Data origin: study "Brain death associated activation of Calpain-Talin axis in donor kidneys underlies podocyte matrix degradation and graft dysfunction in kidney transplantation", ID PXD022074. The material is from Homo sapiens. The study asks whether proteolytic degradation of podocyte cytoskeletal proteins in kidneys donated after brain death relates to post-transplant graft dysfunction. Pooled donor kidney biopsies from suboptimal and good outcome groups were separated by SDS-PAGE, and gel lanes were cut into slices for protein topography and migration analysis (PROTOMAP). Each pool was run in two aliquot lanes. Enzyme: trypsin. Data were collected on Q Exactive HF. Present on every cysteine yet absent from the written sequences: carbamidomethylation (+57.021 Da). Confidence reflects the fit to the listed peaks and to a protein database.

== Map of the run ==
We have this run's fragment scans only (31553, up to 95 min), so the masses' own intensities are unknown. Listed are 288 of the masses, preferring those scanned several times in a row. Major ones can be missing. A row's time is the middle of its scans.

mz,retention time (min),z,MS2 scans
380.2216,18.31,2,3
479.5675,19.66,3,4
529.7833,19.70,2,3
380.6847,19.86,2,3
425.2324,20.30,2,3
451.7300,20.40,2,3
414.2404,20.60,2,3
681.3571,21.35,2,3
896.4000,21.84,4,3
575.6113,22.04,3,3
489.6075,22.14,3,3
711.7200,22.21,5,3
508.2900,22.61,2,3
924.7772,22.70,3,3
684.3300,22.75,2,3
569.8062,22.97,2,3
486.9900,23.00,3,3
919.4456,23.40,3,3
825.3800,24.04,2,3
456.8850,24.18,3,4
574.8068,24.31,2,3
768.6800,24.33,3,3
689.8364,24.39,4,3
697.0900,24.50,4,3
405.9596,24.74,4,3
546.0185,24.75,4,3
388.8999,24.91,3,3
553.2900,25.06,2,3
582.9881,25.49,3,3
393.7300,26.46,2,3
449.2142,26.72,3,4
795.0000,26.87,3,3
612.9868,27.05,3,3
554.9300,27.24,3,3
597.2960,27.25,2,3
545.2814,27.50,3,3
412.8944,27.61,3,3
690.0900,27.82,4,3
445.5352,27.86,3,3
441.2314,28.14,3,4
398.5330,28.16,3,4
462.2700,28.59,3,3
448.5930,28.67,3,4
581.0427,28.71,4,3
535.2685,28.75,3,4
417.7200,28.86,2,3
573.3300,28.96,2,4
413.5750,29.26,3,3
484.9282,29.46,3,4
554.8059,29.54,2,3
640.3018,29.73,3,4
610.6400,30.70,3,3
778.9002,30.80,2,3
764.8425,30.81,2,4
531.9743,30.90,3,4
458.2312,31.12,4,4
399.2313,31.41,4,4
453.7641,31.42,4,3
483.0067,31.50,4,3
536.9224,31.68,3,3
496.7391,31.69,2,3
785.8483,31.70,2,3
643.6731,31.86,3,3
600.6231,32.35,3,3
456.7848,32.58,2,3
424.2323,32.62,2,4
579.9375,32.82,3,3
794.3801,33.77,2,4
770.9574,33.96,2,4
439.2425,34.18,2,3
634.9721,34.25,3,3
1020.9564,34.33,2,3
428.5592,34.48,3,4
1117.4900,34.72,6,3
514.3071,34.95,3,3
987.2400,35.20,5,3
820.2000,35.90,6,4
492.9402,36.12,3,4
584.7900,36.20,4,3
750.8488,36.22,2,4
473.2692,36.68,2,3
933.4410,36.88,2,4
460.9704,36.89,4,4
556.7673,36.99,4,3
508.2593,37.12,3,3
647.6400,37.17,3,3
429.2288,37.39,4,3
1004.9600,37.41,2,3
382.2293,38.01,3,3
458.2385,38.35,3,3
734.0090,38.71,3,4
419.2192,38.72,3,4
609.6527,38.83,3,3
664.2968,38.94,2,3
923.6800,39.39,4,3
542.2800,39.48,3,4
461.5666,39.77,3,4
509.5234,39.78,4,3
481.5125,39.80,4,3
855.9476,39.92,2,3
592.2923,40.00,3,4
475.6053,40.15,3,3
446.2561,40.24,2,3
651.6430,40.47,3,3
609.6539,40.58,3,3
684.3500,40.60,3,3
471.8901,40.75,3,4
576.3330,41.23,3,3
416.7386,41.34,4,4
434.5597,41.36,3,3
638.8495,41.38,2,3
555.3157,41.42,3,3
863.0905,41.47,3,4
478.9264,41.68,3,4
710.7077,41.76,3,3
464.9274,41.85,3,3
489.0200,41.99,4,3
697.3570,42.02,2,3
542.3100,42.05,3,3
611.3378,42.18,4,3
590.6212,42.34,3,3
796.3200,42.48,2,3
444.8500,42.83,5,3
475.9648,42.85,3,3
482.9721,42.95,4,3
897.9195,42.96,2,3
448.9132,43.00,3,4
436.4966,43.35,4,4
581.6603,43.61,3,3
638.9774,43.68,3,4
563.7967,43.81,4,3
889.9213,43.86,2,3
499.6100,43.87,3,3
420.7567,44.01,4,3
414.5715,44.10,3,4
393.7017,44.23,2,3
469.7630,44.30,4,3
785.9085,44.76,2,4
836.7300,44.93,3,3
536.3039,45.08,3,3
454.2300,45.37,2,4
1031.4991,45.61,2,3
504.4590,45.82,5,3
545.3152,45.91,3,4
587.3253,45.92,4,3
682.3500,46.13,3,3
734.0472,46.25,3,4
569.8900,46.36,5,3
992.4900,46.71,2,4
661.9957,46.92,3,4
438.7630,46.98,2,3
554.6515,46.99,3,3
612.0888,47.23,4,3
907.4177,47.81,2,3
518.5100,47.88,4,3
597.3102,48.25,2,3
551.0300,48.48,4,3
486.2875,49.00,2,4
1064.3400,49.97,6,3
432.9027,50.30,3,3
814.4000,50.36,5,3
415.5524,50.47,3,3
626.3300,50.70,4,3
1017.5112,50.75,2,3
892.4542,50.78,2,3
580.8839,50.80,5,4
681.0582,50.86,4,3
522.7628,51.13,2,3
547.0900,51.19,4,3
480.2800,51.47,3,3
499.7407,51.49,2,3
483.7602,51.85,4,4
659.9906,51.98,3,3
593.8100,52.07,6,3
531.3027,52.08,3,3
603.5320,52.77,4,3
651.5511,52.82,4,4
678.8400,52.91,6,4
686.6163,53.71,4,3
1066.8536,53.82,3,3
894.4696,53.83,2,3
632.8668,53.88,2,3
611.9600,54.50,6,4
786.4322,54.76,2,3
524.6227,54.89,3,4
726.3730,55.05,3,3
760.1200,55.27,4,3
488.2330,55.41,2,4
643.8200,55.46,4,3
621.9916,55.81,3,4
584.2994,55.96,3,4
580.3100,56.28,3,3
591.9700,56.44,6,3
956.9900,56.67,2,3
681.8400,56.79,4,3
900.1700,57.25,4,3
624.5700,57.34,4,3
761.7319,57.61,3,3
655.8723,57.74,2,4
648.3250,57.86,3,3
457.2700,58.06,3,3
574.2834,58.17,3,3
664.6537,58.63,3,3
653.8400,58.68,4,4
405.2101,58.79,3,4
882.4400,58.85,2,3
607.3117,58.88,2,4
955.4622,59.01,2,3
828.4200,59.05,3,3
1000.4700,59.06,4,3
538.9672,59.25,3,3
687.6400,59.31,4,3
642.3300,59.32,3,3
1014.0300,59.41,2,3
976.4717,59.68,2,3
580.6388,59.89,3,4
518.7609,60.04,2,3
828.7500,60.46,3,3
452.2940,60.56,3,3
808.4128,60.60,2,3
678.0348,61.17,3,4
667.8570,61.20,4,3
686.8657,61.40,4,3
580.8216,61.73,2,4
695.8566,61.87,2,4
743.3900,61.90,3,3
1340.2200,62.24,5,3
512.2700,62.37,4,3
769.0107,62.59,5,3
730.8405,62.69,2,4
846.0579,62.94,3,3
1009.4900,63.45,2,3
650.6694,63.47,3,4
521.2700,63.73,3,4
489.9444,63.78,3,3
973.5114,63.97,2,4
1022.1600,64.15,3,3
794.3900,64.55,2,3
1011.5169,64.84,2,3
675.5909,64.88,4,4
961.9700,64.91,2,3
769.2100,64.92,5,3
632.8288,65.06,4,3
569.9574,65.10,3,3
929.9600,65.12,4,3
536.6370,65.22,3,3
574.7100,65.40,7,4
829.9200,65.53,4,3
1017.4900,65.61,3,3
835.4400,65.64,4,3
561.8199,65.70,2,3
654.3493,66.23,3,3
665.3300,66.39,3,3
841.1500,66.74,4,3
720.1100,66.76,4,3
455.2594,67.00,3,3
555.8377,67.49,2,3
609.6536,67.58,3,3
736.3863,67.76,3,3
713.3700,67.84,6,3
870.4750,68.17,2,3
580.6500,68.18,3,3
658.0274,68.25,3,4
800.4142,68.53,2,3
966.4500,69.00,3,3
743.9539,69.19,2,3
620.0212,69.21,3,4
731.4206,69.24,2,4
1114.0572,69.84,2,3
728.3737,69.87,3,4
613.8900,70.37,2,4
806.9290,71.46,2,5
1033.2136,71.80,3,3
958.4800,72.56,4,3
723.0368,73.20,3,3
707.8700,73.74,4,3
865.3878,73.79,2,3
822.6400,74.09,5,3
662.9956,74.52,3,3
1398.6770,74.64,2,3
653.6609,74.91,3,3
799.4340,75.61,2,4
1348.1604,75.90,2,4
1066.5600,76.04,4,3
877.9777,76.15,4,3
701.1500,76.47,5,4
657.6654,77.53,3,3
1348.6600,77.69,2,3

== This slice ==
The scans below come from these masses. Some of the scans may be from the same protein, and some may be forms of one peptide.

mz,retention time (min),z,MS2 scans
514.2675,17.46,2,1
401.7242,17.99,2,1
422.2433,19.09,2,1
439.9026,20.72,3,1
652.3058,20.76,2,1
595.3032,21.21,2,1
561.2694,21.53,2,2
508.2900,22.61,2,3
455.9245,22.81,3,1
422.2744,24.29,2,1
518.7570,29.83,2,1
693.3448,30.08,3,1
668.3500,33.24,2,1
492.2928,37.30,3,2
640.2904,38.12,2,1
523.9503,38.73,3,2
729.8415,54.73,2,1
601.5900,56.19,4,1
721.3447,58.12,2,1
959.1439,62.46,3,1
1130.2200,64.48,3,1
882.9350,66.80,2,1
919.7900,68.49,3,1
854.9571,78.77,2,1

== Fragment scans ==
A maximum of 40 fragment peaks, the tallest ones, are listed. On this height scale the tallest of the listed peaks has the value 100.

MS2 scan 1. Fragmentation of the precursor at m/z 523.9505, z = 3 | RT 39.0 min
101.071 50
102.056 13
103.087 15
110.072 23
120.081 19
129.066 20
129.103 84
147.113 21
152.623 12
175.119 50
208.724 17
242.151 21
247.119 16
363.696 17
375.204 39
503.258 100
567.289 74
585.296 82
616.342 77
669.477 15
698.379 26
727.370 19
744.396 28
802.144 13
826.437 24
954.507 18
Identified fragments:
immonium Q: 101.071
a1: 102.056
y1: 175.119
LQ internal: 242.151
y6-H2O++: 363.696
y3: 375.204
y4: 503.258
b5-H2O: 567.289
b5: 585.296
y5: 616.342
b6: 698.379
y6-NH3: 727.370
y6: 744.396
b7: 826.437
b8: 954.507
Potential peptides:
1. EGRLELQQLQAER (prob. 99%)
Source protein: Nestin (NES, P48681)

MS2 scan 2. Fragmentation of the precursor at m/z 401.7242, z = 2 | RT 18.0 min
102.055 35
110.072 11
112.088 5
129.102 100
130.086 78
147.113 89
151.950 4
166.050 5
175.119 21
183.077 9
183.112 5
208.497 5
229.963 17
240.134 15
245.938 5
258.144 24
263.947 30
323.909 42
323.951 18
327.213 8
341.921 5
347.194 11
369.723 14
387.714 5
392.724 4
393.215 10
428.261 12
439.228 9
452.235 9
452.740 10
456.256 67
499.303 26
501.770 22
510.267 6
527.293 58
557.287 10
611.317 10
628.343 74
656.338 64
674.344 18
Identified fragments:
immonium E: 102.055
immonium R-NH3: 112.088
y1-H2O: 129.102
y1-NH3: 130.086
y1: 147.113
y2-H2O: 258.144
b3: 327.213
y3: 347.194
precursor-H2O++: 392.724
precursor-NH3++: 393.215
a4: 428.261
b4-NH3: 439.228
b4: 456.256
b5-NH3: 510.267
b5: 527.293
y5-H2O: 557.287
a6: 628.343
b6: 656.338
Potential peptides:
1. RAVEAEK (prob. 90%)
Source protein: Nestin (NES, P48681)

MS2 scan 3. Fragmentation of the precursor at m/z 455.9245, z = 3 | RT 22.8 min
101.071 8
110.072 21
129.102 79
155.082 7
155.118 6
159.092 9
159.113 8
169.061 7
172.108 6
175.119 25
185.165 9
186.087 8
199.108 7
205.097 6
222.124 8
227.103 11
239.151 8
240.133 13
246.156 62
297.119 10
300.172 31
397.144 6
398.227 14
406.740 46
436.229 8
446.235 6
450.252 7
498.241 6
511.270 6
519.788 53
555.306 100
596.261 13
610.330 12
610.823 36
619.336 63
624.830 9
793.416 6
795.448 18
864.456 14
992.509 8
Identified fragments:
immonium Q: 101.071
y1: 175.119
PE-CO internal: 199.108
PE internal: 227.103
b2-H2O: 239.151
b2-NH3: 240.133
y2: 246.156
y7-NH3++: 398.227
y7++: 406.740
y4: 446.235
precursor-NH3+++: 450.252
y9-NH3++: 511.270
y9++: 519.788
y10++: 555.306
y11-H2O++: 610.330
y11-NH3++: 610.823
y11++: 619.336
y7-NH3: 795.448
Potential peptides:
1. KQAPEPLRAEAR (prob. 99%)
Source protein: Nestin (NES, P48681)

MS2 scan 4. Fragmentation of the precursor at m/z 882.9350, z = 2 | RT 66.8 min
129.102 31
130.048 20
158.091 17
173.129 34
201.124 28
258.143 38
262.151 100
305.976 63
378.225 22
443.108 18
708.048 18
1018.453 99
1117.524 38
Identified fragments:
y1-NH3: 158.091
a2: 173.129
b2: 201.124
b3: 258.143
y2: 262.151
y8: 1018.453
y9: 1117.524
Potential peptides:
1. SLGFDKVFMYLSDSR (prob. 90%)
Source protein: Uromodulin (UMOD, P07911)

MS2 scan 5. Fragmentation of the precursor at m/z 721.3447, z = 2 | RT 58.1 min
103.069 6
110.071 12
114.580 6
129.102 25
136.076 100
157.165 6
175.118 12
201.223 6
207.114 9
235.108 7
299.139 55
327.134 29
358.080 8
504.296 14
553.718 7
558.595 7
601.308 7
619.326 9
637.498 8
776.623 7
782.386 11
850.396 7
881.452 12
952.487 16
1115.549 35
Identified fragments:
immonium Y: 136.076
y1: 175.118
YA-CO internal: 207.114
YA internal: 235.108
a2: 299.139
b2: 327.134
y4: 504.296
y5-H2O: 601.308
y5: 619.326
y6: 782.386
y7: 881.452
y8: 952.487
y9: 1115.549
Potential peptides:
1. YYYAVYDMVVR (prob. 99%)
Source protein: Laminin subunit beta-1 (LAMB1, P07942)

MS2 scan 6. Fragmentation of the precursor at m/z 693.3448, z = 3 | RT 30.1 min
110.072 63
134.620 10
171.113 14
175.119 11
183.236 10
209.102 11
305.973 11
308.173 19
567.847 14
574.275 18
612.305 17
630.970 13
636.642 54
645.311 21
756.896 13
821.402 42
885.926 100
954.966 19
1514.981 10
Identified fragments:
immonium H: 110.072
b2: 171.113
y1: 175.119
AH internal: 209.102
b3: 308.173
y5: 574.275
y17+++: 636.642
y6: 645.311
y14++: 756.896
y15++: 821.402
y16++: 885.926
Potential peptides:
1. VAHEEERVGLNAQAACAPR (prob. 90%)
Source protein: Nestin (NES, P48681)

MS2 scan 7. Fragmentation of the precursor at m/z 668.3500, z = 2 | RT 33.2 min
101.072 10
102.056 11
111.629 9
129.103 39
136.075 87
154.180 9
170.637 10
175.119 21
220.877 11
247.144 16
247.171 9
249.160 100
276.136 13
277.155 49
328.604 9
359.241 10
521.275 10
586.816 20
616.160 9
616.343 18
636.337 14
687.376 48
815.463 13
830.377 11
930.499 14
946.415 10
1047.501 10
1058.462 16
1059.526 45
Identified fragments:
immonium Q: 101.072
immonium E: 102.056
immonium Y: 136.075
y1: 175.119
a2: 249.160
b2: 277.155
y3: 359.241
y9-H2O++: 521.275
y10++: 586.816
y5: 616.343
y6: 687.376
y7: 815.463
y8: 930.499
y9: 1059.526
Potential peptides:
1. YLEDKAQELAR (prob. 99%)
Source protein: Laminin subunit beta-1 (LAMB1, P07942)

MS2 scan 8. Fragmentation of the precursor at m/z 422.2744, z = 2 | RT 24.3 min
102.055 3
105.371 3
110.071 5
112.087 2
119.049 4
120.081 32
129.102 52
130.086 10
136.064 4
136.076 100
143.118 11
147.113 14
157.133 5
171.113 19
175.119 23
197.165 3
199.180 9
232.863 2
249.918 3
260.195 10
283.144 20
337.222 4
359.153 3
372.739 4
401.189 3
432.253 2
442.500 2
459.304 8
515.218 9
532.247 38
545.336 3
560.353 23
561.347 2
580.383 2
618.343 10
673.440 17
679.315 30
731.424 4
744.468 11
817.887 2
Identified fragments:
immonium R-NH3: 112.087
y1-H2O: 129.102
y1-NH3: 130.086
a2: 143.118
y1: 147.113
b2: 171.113
y6++: 337.222
y7++: 372.739
y4: 459.304
y5: 560.353
y6: 673.440
y7: 744.468
Potential peptides:
1. VALTGVRK (prob. 90%)
Source protein: Receptor-type tyrosine-protein phosphatase eta (PTPRJ, Q12913)

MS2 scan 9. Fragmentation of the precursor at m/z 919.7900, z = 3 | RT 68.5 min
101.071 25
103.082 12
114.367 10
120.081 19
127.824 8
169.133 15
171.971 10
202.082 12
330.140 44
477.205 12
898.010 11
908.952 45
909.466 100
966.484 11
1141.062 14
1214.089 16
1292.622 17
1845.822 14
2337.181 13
Identified fragments:
immonium Q: 101.071
immonium F: 120.081
b2: 202.082
b3: 330.140
b4: 477.205
y17++: 908.952
y18++: 966.484
y11: 1292.622
Potential peptides:
1. SNQFFSLDPVTGAVTTAEELDRETK selected as M+2 (prob. 90%)
Source protein: Cadherin EGF LAG seven-pass G-type receptor 2 (CELSR2, Q9HCU4)

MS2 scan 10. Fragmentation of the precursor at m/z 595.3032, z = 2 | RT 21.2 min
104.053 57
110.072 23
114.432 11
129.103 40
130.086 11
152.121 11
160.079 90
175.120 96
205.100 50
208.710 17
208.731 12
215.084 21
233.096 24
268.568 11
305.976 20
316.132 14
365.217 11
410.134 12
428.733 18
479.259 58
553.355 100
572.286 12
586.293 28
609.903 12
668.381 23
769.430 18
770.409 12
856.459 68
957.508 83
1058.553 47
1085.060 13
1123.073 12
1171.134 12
Identified fragments:
immonium M: 104.053
immonium H: 110.072
y1: 175.120
a2: 205.100
b2-H2O: 215.084
b2: 233.096
b3-H2O: 316.132
y7++: 428.733
y8++: 479.259
y4: 553.355
precursor-H2O++: 586.293
y5: 668.381
y6: 769.430
y7: 856.459
y8: 957.508
y9: 1058.553
Potential peptides:
1. MTTSTDHLKR (prob. 99%)
Source protein: Integrin alpha-1 (ITGA1, P56199)

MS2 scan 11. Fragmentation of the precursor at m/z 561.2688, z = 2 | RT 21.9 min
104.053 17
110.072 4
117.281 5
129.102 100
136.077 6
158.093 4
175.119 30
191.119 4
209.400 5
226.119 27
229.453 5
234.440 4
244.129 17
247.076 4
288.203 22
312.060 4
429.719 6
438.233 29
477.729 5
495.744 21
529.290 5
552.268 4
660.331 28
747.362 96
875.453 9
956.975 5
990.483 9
Identified fragments:
immonium M: 104.053
y1-NH3: 158.093
y1: 175.119
DK internal: 244.129
b2: 247.076
y2: 288.203
y7-NH3++: 429.719
y7++: 438.233
y8++: 495.744
precursor-H2O++: 552.268
y5: 660.331
y6: 747.362
y7: 875.453
y8: 990.483
Potential peptides:
1. MDKSNEELR (prob. 99%)
Source protein: Laminin subunit beta-1 (LAMB1, P07942)

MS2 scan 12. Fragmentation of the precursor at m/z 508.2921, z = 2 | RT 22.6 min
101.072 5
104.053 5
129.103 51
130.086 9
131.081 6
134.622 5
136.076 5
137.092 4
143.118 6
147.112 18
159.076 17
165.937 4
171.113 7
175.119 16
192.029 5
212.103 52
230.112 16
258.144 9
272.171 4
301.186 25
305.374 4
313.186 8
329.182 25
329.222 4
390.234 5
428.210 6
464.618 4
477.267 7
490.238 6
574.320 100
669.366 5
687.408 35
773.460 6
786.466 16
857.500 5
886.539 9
Identified fragments:
y1-H2O: 129.103
y1-NH3: 130.086
a2: 131.081
AV-CO internal: 143.118
y1: 147.112
b2: 159.076
AV internal: 171.113
b3-H2O: 212.103
b3: 230.112
SAV internal: 258.144
a4: 301.186
PSK internal: 313.186
b4: 329.182
y3: 390.234
PSKD internal: 428.210
y4: 477.267
y5: 574.320
y6: 687.408
y7: 786.466
y8: 857.500
Potential peptides:
1. ASAVIPSKDK (prob. 99%)
Source protein: Inter-alpha-trypsin inhibitor heavy chain H5 (ITIH5, Q86UX2)

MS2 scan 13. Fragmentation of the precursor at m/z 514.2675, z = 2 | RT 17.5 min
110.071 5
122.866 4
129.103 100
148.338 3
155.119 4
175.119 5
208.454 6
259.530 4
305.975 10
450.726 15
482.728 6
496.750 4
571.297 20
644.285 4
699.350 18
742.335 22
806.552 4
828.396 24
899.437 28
Identified fragments:
y1: 175.119
y5: 571.297
y7: 699.350
y8: 828.396
y9: 899.437
Potential peptides:
1. KAEGAPNQGR (prob. 99%)
Source protein: Ribosome-binding protein 1 (RRBP1, Q9P2E9)

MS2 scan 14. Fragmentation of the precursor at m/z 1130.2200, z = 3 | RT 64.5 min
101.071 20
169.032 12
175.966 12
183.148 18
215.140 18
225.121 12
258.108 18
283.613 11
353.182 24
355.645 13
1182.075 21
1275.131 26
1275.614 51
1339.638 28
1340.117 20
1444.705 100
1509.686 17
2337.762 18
Identified fragments:
immonium Q: 101.071
a2: 215.140
b2-H2O: 225.121
QE internal: 258.108
b3-H2O: 353.182
y19++: 1182.075
y21++: 1275.131
y22++: 1339.638
y24++: 1444.705
Potential peptides:
1. EIQEPLESVEVNQETFRLLEEENQESLR selected as M+1 (prob. 60%)
2. something unlisted (prob. 40%)
Source protein: Nestin (NES, P48681), if the peptide is right

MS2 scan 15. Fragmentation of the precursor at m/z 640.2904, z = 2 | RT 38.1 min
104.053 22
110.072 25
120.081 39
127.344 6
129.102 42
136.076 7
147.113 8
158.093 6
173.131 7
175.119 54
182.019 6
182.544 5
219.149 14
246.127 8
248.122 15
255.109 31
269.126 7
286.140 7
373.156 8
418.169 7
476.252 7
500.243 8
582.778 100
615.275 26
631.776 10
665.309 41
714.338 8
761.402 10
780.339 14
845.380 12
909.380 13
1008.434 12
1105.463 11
Identified fragments:
immonium M: 104.053
y1-NH3: 158.093
y1: 175.119
b2-NH3: 255.109
y3-NH3: 418.169
b4: 500.243
y9++: 582.778
b5: 615.275
precursor-NH3++: 631.776
y5: 665.309
b6: 714.338
y6: 780.339
b7: 845.380
y7: 909.380
y8: 1008.434
b9: 1105.463
Potential peptides:
1. DRVEDVMMER (prob. 99%)
Source protein: Laminin subunit beta-1 (LAMB1, P07942)

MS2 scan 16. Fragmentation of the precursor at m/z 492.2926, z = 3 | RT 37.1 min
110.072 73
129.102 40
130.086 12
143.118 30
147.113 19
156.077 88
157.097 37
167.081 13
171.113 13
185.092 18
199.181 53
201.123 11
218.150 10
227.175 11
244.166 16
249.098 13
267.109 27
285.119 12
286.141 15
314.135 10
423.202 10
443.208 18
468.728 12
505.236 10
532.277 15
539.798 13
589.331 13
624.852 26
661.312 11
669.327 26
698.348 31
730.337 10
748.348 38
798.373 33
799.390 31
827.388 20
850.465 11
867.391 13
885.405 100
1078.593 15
Identified fragments:
y1-H2O: 129.102
y1-NH3: 130.086
y1: 147.113
a2: 199.181
y2-NH3: 201.123
y2: 218.150
b2: 227.175
y9++: 539.798
y10++: 589.331
y11++: 624.852
y7: 850.465
y9: 1078.593
Potential peptides:
1. IIAVDINKDKFAK (prob. 99%)
Source protein: All-trans-retinol dehydrogenase [NAD(+)] ADH1B (ADH1B, P00325) (or a close relative)

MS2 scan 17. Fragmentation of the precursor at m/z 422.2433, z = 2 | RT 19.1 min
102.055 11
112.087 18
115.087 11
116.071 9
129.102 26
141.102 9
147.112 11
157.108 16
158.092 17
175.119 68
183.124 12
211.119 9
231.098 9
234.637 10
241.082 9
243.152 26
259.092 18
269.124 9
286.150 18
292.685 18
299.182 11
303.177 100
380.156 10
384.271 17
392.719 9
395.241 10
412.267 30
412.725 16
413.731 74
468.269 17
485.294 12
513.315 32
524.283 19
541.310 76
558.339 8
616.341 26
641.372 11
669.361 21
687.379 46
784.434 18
Identified fragments:
immonium E: 102.055
immonium R-NH3: 112.087
y1-H2O: 157.108
y1-NH3: 158.092
y1: 175.119
b2-NH3: 211.119
y2-NH3: 286.150
b3: 299.182
y2: 303.177
a4: 384.271
b4-NH3: 395.241
b4: 412.267
precursor-NH3++: 413.731
a5: 513.315
b5-NH3: 524.283
b5: 541.310
y5: 616.341
a6: 641.372
b6: 669.361
y6: 687.379
Potential peptides:
1. RAALEQR (prob. 99%)
Source protein: Nestin (NES, P48681) (or a close relative)

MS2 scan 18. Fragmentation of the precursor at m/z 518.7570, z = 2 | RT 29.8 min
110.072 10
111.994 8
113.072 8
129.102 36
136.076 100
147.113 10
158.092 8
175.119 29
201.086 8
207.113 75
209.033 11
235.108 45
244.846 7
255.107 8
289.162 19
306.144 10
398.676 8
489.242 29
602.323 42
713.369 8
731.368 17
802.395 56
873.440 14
Identified fragments:
immonium Y: 136.076
y1-NH3: 158.092
y1: 175.119
AE internal: 201.086
a2: 207.113
b2: 235.108
y2: 289.162
b3: 306.144
y4: 489.242
y5: 602.323
y6: 731.368
y7: 802.395
y8: 873.440
Potential peptides:
1. YAAELAENR (prob. 99%)
Source protein: Receptor-type tyrosine-protein phosphatase eta (PTPRJ, Q12913)

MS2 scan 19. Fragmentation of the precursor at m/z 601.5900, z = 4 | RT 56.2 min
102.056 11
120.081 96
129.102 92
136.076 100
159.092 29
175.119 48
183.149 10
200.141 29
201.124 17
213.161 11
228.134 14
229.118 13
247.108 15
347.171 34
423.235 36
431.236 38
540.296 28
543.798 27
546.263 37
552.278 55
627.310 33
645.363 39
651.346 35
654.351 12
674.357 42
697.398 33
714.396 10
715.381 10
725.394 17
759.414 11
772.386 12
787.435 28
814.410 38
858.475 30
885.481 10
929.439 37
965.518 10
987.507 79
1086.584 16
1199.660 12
Identified fragments: -
Potential peptides: none found
Seems to contain ions of: GRELPTAFDYVEFTR [z=3] - y1 175.119, y3 423.235, y4 552.278, y5 651.346, b7 725.394, y6 814.410, y7 929.439

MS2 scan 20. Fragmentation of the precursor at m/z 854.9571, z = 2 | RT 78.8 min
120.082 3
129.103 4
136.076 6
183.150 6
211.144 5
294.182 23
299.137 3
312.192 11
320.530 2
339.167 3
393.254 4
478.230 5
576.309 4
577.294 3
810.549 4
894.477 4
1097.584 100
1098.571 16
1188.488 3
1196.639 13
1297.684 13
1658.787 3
Identified fragments:
immonium F: 120.082
PL-CO internal: 183.150
PL internal: 211.144
PLT-H2O internal: 294.182
b3: 299.137
PLT internal: 312.192
y9: 1097.584
y10: 1196.639
y11: 1297.684
Potential peptides:
1. NSPLTVPMFLSLFSR (prob. 85%)
2. something unlisted (prob. 15%)

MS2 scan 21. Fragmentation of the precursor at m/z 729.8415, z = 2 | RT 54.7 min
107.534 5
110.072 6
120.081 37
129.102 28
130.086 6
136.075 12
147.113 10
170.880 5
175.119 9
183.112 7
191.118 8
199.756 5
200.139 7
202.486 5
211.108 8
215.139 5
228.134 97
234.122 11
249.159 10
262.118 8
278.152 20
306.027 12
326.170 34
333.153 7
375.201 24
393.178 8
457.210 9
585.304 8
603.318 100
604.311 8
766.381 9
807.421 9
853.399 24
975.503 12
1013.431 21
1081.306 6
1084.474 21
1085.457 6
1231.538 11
Identified fragments:
immonium F: 120.081
y1-H2O: 129.102
y1-NH3: 130.086
immonium Y: 136.075
y1: 147.113
a2: 200.139
b2-NH3: 211.108
b2: 228.134
NF-CO internal: 234.122
NF internal: 262.118
y2: 278.152
PLD internal: 326.170
NFA internal: 333.153
b3: 375.201
y3: 393.178
PLDM internal: 457.210
y5-H2O: 585.304
y5: 603.318
y6: 766.381
y7: 853.399
y8: 1013.431
y9: 1084.474
y10: 1231.538
Potential peptides:
1. INFACSYPLDMK (prob. 99%)
Source protein: Uromodulin (UMOD, P07911)

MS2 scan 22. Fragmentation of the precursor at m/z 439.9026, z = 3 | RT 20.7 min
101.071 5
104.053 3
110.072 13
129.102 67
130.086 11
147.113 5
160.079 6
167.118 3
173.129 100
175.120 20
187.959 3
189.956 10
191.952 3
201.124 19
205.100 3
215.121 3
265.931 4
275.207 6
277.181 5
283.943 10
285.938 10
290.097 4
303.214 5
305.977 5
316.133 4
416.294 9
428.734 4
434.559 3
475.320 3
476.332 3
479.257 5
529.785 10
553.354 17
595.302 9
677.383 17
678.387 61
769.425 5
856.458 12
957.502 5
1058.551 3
Against scan 10, the neutral mass is about 128.09 Da heavier. The peaks in common include scan 10's y1, y4, y6, y7, y7++, y8, y8++ and y9.
Identified fragments:
immonium M: 104.053
immonium H: 110.072
y1: 175.120
y4++: 277.181
y2: 303.214
y3: 416.294
y7++: 428.734
y8++: 479.257
y9++: 529.785
y4: 553.354
y10++: 595.302
y6: 769.425
y7: 856.458
y8: 957.502
y9: 1058.551
Potential peptides:
1. KMTTSTDHLKR (prob. 99%)
Source protein: Integrin alpha-1 (ITGA1, P56199)

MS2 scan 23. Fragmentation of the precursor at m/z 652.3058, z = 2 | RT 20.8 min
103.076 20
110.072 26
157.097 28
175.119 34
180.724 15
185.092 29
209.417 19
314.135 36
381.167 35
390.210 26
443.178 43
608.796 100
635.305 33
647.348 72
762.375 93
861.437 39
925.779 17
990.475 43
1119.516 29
Identified fragments:
a2: 157.097
y1: 175.119
b2: 185.092
b3: 314.135
y3: 390.210
b4: 443.178
y10++: 608.796
y5: 647.348
y6: 762.375
y7: 861.437
Potential peptides:
1. SPEEVDKESQR (prob. 90%)
Source protein: Nestin (NES, P48681)

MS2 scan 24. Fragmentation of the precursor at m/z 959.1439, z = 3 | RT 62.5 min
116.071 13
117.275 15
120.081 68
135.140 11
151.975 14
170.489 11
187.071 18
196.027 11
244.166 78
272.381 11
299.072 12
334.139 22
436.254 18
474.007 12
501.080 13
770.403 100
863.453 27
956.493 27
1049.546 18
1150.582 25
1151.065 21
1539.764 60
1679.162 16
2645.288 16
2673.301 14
Identified fragments:
immonium F: 120.081
b2: 187.071
y2: 244.166
b3: 334.139
y15++: 770.403
y17++: 863.453
y19++: 956.493
y21++: 1049.546
y23++: 1150.582
y15: 1539.764
Potential peptides:
1. GEFLESDSVSVSVPWDDSLRGAVAGAPK (prob. 90%)
Source protein: Nestin (NES, P48681)

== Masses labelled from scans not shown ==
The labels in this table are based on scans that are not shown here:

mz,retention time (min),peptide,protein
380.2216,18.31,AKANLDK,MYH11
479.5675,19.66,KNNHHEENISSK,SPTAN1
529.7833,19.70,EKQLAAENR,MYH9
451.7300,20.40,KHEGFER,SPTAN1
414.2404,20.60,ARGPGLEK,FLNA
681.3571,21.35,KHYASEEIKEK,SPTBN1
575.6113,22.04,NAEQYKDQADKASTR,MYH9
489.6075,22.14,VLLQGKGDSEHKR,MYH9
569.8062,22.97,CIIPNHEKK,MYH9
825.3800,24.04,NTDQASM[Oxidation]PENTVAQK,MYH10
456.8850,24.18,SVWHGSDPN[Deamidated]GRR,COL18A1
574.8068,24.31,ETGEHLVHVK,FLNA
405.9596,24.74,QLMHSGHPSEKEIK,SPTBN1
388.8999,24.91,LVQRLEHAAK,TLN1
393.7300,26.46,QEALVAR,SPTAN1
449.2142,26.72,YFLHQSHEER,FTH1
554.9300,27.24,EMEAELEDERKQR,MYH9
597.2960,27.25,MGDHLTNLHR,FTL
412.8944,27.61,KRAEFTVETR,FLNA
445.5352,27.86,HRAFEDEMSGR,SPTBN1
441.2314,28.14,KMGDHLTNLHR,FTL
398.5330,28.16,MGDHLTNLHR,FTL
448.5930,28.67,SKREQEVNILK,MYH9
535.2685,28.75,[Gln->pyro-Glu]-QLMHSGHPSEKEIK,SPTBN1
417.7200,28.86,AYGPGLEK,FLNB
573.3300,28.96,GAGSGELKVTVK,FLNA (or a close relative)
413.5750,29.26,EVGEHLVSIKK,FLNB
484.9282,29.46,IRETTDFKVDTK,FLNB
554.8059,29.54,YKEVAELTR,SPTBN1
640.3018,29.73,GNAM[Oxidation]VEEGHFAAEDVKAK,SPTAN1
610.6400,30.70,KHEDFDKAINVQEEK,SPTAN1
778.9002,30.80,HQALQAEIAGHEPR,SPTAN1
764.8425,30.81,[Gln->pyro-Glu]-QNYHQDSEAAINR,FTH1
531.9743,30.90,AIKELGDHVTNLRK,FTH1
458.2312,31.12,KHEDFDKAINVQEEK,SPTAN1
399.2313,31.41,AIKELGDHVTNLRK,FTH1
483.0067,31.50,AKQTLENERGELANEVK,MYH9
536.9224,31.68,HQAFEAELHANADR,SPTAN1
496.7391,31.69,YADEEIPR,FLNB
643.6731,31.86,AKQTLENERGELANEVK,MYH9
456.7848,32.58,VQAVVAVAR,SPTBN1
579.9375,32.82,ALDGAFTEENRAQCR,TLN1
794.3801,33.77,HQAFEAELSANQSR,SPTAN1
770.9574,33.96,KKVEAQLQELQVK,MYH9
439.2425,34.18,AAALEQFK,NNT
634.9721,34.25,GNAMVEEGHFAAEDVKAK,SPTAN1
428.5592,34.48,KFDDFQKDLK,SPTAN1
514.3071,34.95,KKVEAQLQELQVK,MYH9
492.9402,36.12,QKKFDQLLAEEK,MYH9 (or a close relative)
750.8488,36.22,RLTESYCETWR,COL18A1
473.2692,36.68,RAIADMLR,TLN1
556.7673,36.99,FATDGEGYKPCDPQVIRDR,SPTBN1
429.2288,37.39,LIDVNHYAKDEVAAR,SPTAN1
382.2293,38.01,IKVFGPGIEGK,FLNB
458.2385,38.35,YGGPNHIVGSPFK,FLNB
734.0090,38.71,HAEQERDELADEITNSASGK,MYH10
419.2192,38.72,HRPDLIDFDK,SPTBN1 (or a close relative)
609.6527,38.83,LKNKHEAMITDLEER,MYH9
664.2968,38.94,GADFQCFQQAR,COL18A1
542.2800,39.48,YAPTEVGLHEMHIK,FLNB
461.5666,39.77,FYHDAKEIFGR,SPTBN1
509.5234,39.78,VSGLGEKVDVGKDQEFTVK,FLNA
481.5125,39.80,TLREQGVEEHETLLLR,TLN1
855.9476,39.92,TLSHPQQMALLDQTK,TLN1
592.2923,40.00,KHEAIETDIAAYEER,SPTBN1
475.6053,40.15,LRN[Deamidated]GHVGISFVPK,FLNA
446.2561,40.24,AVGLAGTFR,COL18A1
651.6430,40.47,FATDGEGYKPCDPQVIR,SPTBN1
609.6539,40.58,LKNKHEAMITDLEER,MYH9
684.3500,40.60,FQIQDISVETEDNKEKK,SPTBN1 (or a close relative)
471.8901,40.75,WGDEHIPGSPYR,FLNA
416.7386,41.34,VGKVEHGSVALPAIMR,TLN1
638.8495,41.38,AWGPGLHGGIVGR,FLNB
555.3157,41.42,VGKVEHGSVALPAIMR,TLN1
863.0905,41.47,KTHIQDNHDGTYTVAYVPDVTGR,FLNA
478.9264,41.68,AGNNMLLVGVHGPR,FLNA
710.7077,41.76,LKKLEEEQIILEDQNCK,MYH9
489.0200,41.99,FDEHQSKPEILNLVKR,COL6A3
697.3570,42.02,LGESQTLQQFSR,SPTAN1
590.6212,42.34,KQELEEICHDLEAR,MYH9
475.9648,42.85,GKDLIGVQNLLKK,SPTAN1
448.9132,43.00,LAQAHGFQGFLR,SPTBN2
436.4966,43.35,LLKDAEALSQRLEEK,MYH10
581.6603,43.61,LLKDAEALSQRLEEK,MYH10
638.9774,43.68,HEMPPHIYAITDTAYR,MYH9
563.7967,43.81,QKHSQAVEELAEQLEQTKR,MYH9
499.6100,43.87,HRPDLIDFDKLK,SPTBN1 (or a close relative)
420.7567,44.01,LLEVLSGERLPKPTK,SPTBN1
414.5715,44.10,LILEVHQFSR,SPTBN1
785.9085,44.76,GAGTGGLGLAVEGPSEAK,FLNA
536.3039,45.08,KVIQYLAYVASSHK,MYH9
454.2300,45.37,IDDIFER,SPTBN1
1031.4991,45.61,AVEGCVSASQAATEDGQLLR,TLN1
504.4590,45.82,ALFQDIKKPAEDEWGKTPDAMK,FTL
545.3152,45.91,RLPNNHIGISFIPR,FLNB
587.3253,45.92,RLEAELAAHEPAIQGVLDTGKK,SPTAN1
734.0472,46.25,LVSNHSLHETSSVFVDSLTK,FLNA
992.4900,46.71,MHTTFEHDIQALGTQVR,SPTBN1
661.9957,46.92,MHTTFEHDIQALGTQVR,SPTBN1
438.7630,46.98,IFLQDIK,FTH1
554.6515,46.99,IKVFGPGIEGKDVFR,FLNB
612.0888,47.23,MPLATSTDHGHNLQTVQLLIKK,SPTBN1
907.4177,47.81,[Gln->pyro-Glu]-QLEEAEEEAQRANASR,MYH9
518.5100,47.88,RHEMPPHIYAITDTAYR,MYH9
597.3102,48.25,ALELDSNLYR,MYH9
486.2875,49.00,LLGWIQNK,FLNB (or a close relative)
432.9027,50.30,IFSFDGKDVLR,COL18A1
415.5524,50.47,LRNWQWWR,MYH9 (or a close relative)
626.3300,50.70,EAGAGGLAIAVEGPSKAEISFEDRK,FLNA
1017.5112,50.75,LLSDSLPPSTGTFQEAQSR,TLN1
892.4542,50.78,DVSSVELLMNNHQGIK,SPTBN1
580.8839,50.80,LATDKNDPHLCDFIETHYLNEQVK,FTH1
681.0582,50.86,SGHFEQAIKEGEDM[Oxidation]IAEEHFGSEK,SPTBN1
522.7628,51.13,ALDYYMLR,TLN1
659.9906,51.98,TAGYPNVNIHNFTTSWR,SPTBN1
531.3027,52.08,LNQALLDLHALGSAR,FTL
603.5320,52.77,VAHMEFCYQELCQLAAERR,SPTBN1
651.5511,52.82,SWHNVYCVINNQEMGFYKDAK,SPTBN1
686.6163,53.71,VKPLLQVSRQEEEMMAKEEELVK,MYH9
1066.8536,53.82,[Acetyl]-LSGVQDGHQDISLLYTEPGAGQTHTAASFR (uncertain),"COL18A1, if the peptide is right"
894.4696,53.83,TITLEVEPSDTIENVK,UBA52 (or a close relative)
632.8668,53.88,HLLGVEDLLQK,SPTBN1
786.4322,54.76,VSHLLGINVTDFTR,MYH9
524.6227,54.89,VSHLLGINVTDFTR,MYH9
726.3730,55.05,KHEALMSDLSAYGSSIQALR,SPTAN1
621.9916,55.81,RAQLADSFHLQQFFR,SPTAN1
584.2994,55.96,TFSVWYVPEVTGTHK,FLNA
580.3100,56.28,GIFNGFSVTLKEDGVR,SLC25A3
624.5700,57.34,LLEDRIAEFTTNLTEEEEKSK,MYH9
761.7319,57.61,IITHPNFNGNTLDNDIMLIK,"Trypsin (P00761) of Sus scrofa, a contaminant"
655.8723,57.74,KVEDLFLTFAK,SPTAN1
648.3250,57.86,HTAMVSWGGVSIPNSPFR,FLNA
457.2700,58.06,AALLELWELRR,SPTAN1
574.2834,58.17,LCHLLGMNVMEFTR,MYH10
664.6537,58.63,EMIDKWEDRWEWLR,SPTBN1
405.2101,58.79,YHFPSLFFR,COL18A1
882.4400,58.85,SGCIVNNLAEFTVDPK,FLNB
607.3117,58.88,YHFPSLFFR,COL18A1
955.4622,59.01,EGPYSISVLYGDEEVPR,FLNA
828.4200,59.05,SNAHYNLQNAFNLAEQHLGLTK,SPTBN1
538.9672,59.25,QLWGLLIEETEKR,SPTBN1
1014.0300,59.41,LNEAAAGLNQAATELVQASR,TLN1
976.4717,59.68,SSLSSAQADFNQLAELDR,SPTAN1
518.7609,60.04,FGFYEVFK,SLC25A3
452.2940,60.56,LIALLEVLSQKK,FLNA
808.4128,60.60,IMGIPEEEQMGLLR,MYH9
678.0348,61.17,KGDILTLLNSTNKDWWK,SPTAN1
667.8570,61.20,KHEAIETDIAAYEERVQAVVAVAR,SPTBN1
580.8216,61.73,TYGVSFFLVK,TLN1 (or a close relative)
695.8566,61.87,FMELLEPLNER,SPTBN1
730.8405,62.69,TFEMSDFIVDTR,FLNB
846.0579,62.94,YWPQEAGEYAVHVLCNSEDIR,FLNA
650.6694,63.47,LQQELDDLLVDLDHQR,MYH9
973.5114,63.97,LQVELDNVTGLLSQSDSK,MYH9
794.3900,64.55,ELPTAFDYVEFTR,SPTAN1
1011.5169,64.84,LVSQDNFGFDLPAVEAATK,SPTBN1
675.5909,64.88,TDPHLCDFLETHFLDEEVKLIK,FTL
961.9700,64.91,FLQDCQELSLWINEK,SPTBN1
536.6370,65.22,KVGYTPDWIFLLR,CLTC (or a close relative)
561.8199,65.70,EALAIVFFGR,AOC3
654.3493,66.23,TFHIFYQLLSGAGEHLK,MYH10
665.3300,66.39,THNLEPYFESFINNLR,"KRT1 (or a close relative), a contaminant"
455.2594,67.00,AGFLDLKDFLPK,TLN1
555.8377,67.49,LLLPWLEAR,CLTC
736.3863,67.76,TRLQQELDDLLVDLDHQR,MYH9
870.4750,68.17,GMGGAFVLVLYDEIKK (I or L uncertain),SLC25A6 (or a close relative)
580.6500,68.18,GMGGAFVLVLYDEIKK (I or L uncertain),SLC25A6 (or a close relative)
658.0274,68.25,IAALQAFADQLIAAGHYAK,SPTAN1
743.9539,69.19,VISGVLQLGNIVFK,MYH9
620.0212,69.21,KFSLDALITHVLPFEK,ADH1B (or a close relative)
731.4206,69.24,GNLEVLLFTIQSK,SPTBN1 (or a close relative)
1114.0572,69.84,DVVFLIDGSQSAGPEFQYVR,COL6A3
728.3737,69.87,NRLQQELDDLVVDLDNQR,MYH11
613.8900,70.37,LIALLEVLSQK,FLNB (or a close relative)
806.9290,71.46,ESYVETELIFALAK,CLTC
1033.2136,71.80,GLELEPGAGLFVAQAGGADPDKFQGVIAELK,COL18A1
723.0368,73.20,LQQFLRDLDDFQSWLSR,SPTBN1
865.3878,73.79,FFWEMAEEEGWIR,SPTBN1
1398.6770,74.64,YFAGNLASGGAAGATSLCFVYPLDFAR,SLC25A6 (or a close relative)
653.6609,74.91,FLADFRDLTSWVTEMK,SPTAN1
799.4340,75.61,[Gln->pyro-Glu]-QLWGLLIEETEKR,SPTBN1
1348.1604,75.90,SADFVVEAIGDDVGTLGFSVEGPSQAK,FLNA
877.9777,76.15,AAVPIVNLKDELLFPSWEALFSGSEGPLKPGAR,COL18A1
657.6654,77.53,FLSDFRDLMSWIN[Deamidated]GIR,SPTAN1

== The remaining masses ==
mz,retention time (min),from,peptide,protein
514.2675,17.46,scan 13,KAEGAPNQGR,RRBP1
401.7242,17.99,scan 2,RAVEAEK,NES
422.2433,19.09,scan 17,RAALEQR,NES (or a close relative)
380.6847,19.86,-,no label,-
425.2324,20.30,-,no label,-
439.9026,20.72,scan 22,KMTTSTDHLKR,ITGA1
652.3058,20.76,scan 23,SPEEVDKESQR,NES
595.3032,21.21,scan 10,MTTSTDHLKR,ITGA1
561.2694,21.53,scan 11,MDKSNEELR,LAMB1
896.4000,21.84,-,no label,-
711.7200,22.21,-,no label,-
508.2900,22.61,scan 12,ASAVIPSKDK,ITIH5
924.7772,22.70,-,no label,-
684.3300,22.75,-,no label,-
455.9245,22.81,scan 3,KQAPEPLRAEAR,NES
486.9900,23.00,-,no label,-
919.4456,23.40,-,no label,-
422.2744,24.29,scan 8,VALTGVRK,PTPRJ
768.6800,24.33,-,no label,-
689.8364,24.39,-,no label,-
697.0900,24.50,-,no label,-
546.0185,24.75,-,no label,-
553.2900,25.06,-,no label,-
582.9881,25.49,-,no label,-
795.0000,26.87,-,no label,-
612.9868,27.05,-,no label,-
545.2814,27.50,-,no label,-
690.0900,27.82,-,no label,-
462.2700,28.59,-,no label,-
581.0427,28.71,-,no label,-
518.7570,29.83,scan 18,YAAELAENR,PTPRJ
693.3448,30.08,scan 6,VAHEEERVGLNAQAACAPR,NES
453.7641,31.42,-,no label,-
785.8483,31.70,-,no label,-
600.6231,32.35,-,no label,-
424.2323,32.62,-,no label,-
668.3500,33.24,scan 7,YLEDKAQELAR,LAMB1
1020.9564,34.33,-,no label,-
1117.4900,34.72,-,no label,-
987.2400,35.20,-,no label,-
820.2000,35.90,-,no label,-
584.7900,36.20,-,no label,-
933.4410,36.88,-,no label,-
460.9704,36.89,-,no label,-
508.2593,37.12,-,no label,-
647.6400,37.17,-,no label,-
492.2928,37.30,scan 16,IIAVDINKDKFAK,ADH1B (or a close relative)
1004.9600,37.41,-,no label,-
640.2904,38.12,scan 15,DRVEDVMMER,LAMB1
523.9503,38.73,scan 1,EGRLELQQLQAER,NES
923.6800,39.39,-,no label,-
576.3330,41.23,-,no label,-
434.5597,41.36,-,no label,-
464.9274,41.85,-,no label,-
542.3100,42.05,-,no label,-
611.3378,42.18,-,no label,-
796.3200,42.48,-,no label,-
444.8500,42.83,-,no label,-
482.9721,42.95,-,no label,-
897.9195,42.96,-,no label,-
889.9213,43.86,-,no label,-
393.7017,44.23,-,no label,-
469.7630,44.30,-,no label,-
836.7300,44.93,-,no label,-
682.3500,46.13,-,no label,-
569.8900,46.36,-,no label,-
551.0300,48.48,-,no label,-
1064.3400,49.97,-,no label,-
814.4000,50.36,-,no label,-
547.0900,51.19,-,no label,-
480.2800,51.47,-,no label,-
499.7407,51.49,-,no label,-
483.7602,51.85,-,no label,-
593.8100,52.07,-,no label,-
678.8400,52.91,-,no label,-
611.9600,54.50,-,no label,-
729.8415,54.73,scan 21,INFACSYPLDMK,UMOD
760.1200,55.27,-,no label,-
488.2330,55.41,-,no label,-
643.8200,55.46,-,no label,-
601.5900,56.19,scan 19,no label,-
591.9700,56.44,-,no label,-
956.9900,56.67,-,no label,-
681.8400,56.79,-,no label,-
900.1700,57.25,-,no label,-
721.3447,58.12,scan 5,YYYAVYDMVVR,LAMB1
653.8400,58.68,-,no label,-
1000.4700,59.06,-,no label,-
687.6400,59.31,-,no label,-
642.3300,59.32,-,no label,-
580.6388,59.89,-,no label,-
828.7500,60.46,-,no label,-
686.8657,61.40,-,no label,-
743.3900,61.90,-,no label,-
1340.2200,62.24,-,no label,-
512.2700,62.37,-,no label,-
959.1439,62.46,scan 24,GEFLESDSVSVSVPWDDSLRGAVAGAPK,NES
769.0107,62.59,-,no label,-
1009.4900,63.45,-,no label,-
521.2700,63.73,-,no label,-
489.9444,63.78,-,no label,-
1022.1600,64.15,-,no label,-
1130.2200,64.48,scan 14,EIQEPLESVEVNQETFRLLEEENQESLR selected as M+1 (uncertain),"NES, if the peptide is right"
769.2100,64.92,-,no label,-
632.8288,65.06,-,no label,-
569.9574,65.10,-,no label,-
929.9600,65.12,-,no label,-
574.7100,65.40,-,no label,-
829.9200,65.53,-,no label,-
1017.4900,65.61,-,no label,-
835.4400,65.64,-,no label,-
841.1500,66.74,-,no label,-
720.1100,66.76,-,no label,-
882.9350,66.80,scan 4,SLGFDKVFMYLSDSR,UMOD
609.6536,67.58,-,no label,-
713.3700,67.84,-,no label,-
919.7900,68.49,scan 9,SNQFFSLDPVTGAVTTAEELDRETK selected as M+2,CELSR2
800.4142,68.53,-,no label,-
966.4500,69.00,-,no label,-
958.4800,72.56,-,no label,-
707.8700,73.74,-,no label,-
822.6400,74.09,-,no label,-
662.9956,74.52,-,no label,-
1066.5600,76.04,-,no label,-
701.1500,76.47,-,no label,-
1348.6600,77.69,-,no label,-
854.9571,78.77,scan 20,NSPLTVPMFLSLFSR,-

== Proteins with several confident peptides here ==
- Scans 1, 2, 3, 6, 17, 23 and 24: 7 peptides of Nestin (NES, P48681). These scans cover residues 114-120, 142-160, 220-232, 239-245, 422-433, 905-915 and 1455-1482 of its 1621 residues. 1 of the peptides could also come from a close relative. Scan 14 may belong here too.
- Scans 4 and 21: 2 peptides of Uromodulin (UMOD, P07911). These scans cover residues 351-365 and 421-432 of its 640 residues.
- Scans 5, 7, 11 and 15: 4 peptides of Laminin subunit beta-1 (LAMB1, P07942). These scans cover residues 258-268, 1354-1363, 1493-1501 and 1753-1763 of its 1786 residues.
- Scans 8 and 18: 2 peptides of Receptor-type tyrosine-protein phosphatase eta (PTPRJ, Q12913). These scans cover residues 215-222 and 1058-1066 of its 1337 residues.
- Scans 10 and 22: 2 peptides of Integrin alpha-1 (ITGA1, P56199). These scans cover residues 1046-1056 of its 1179 residues.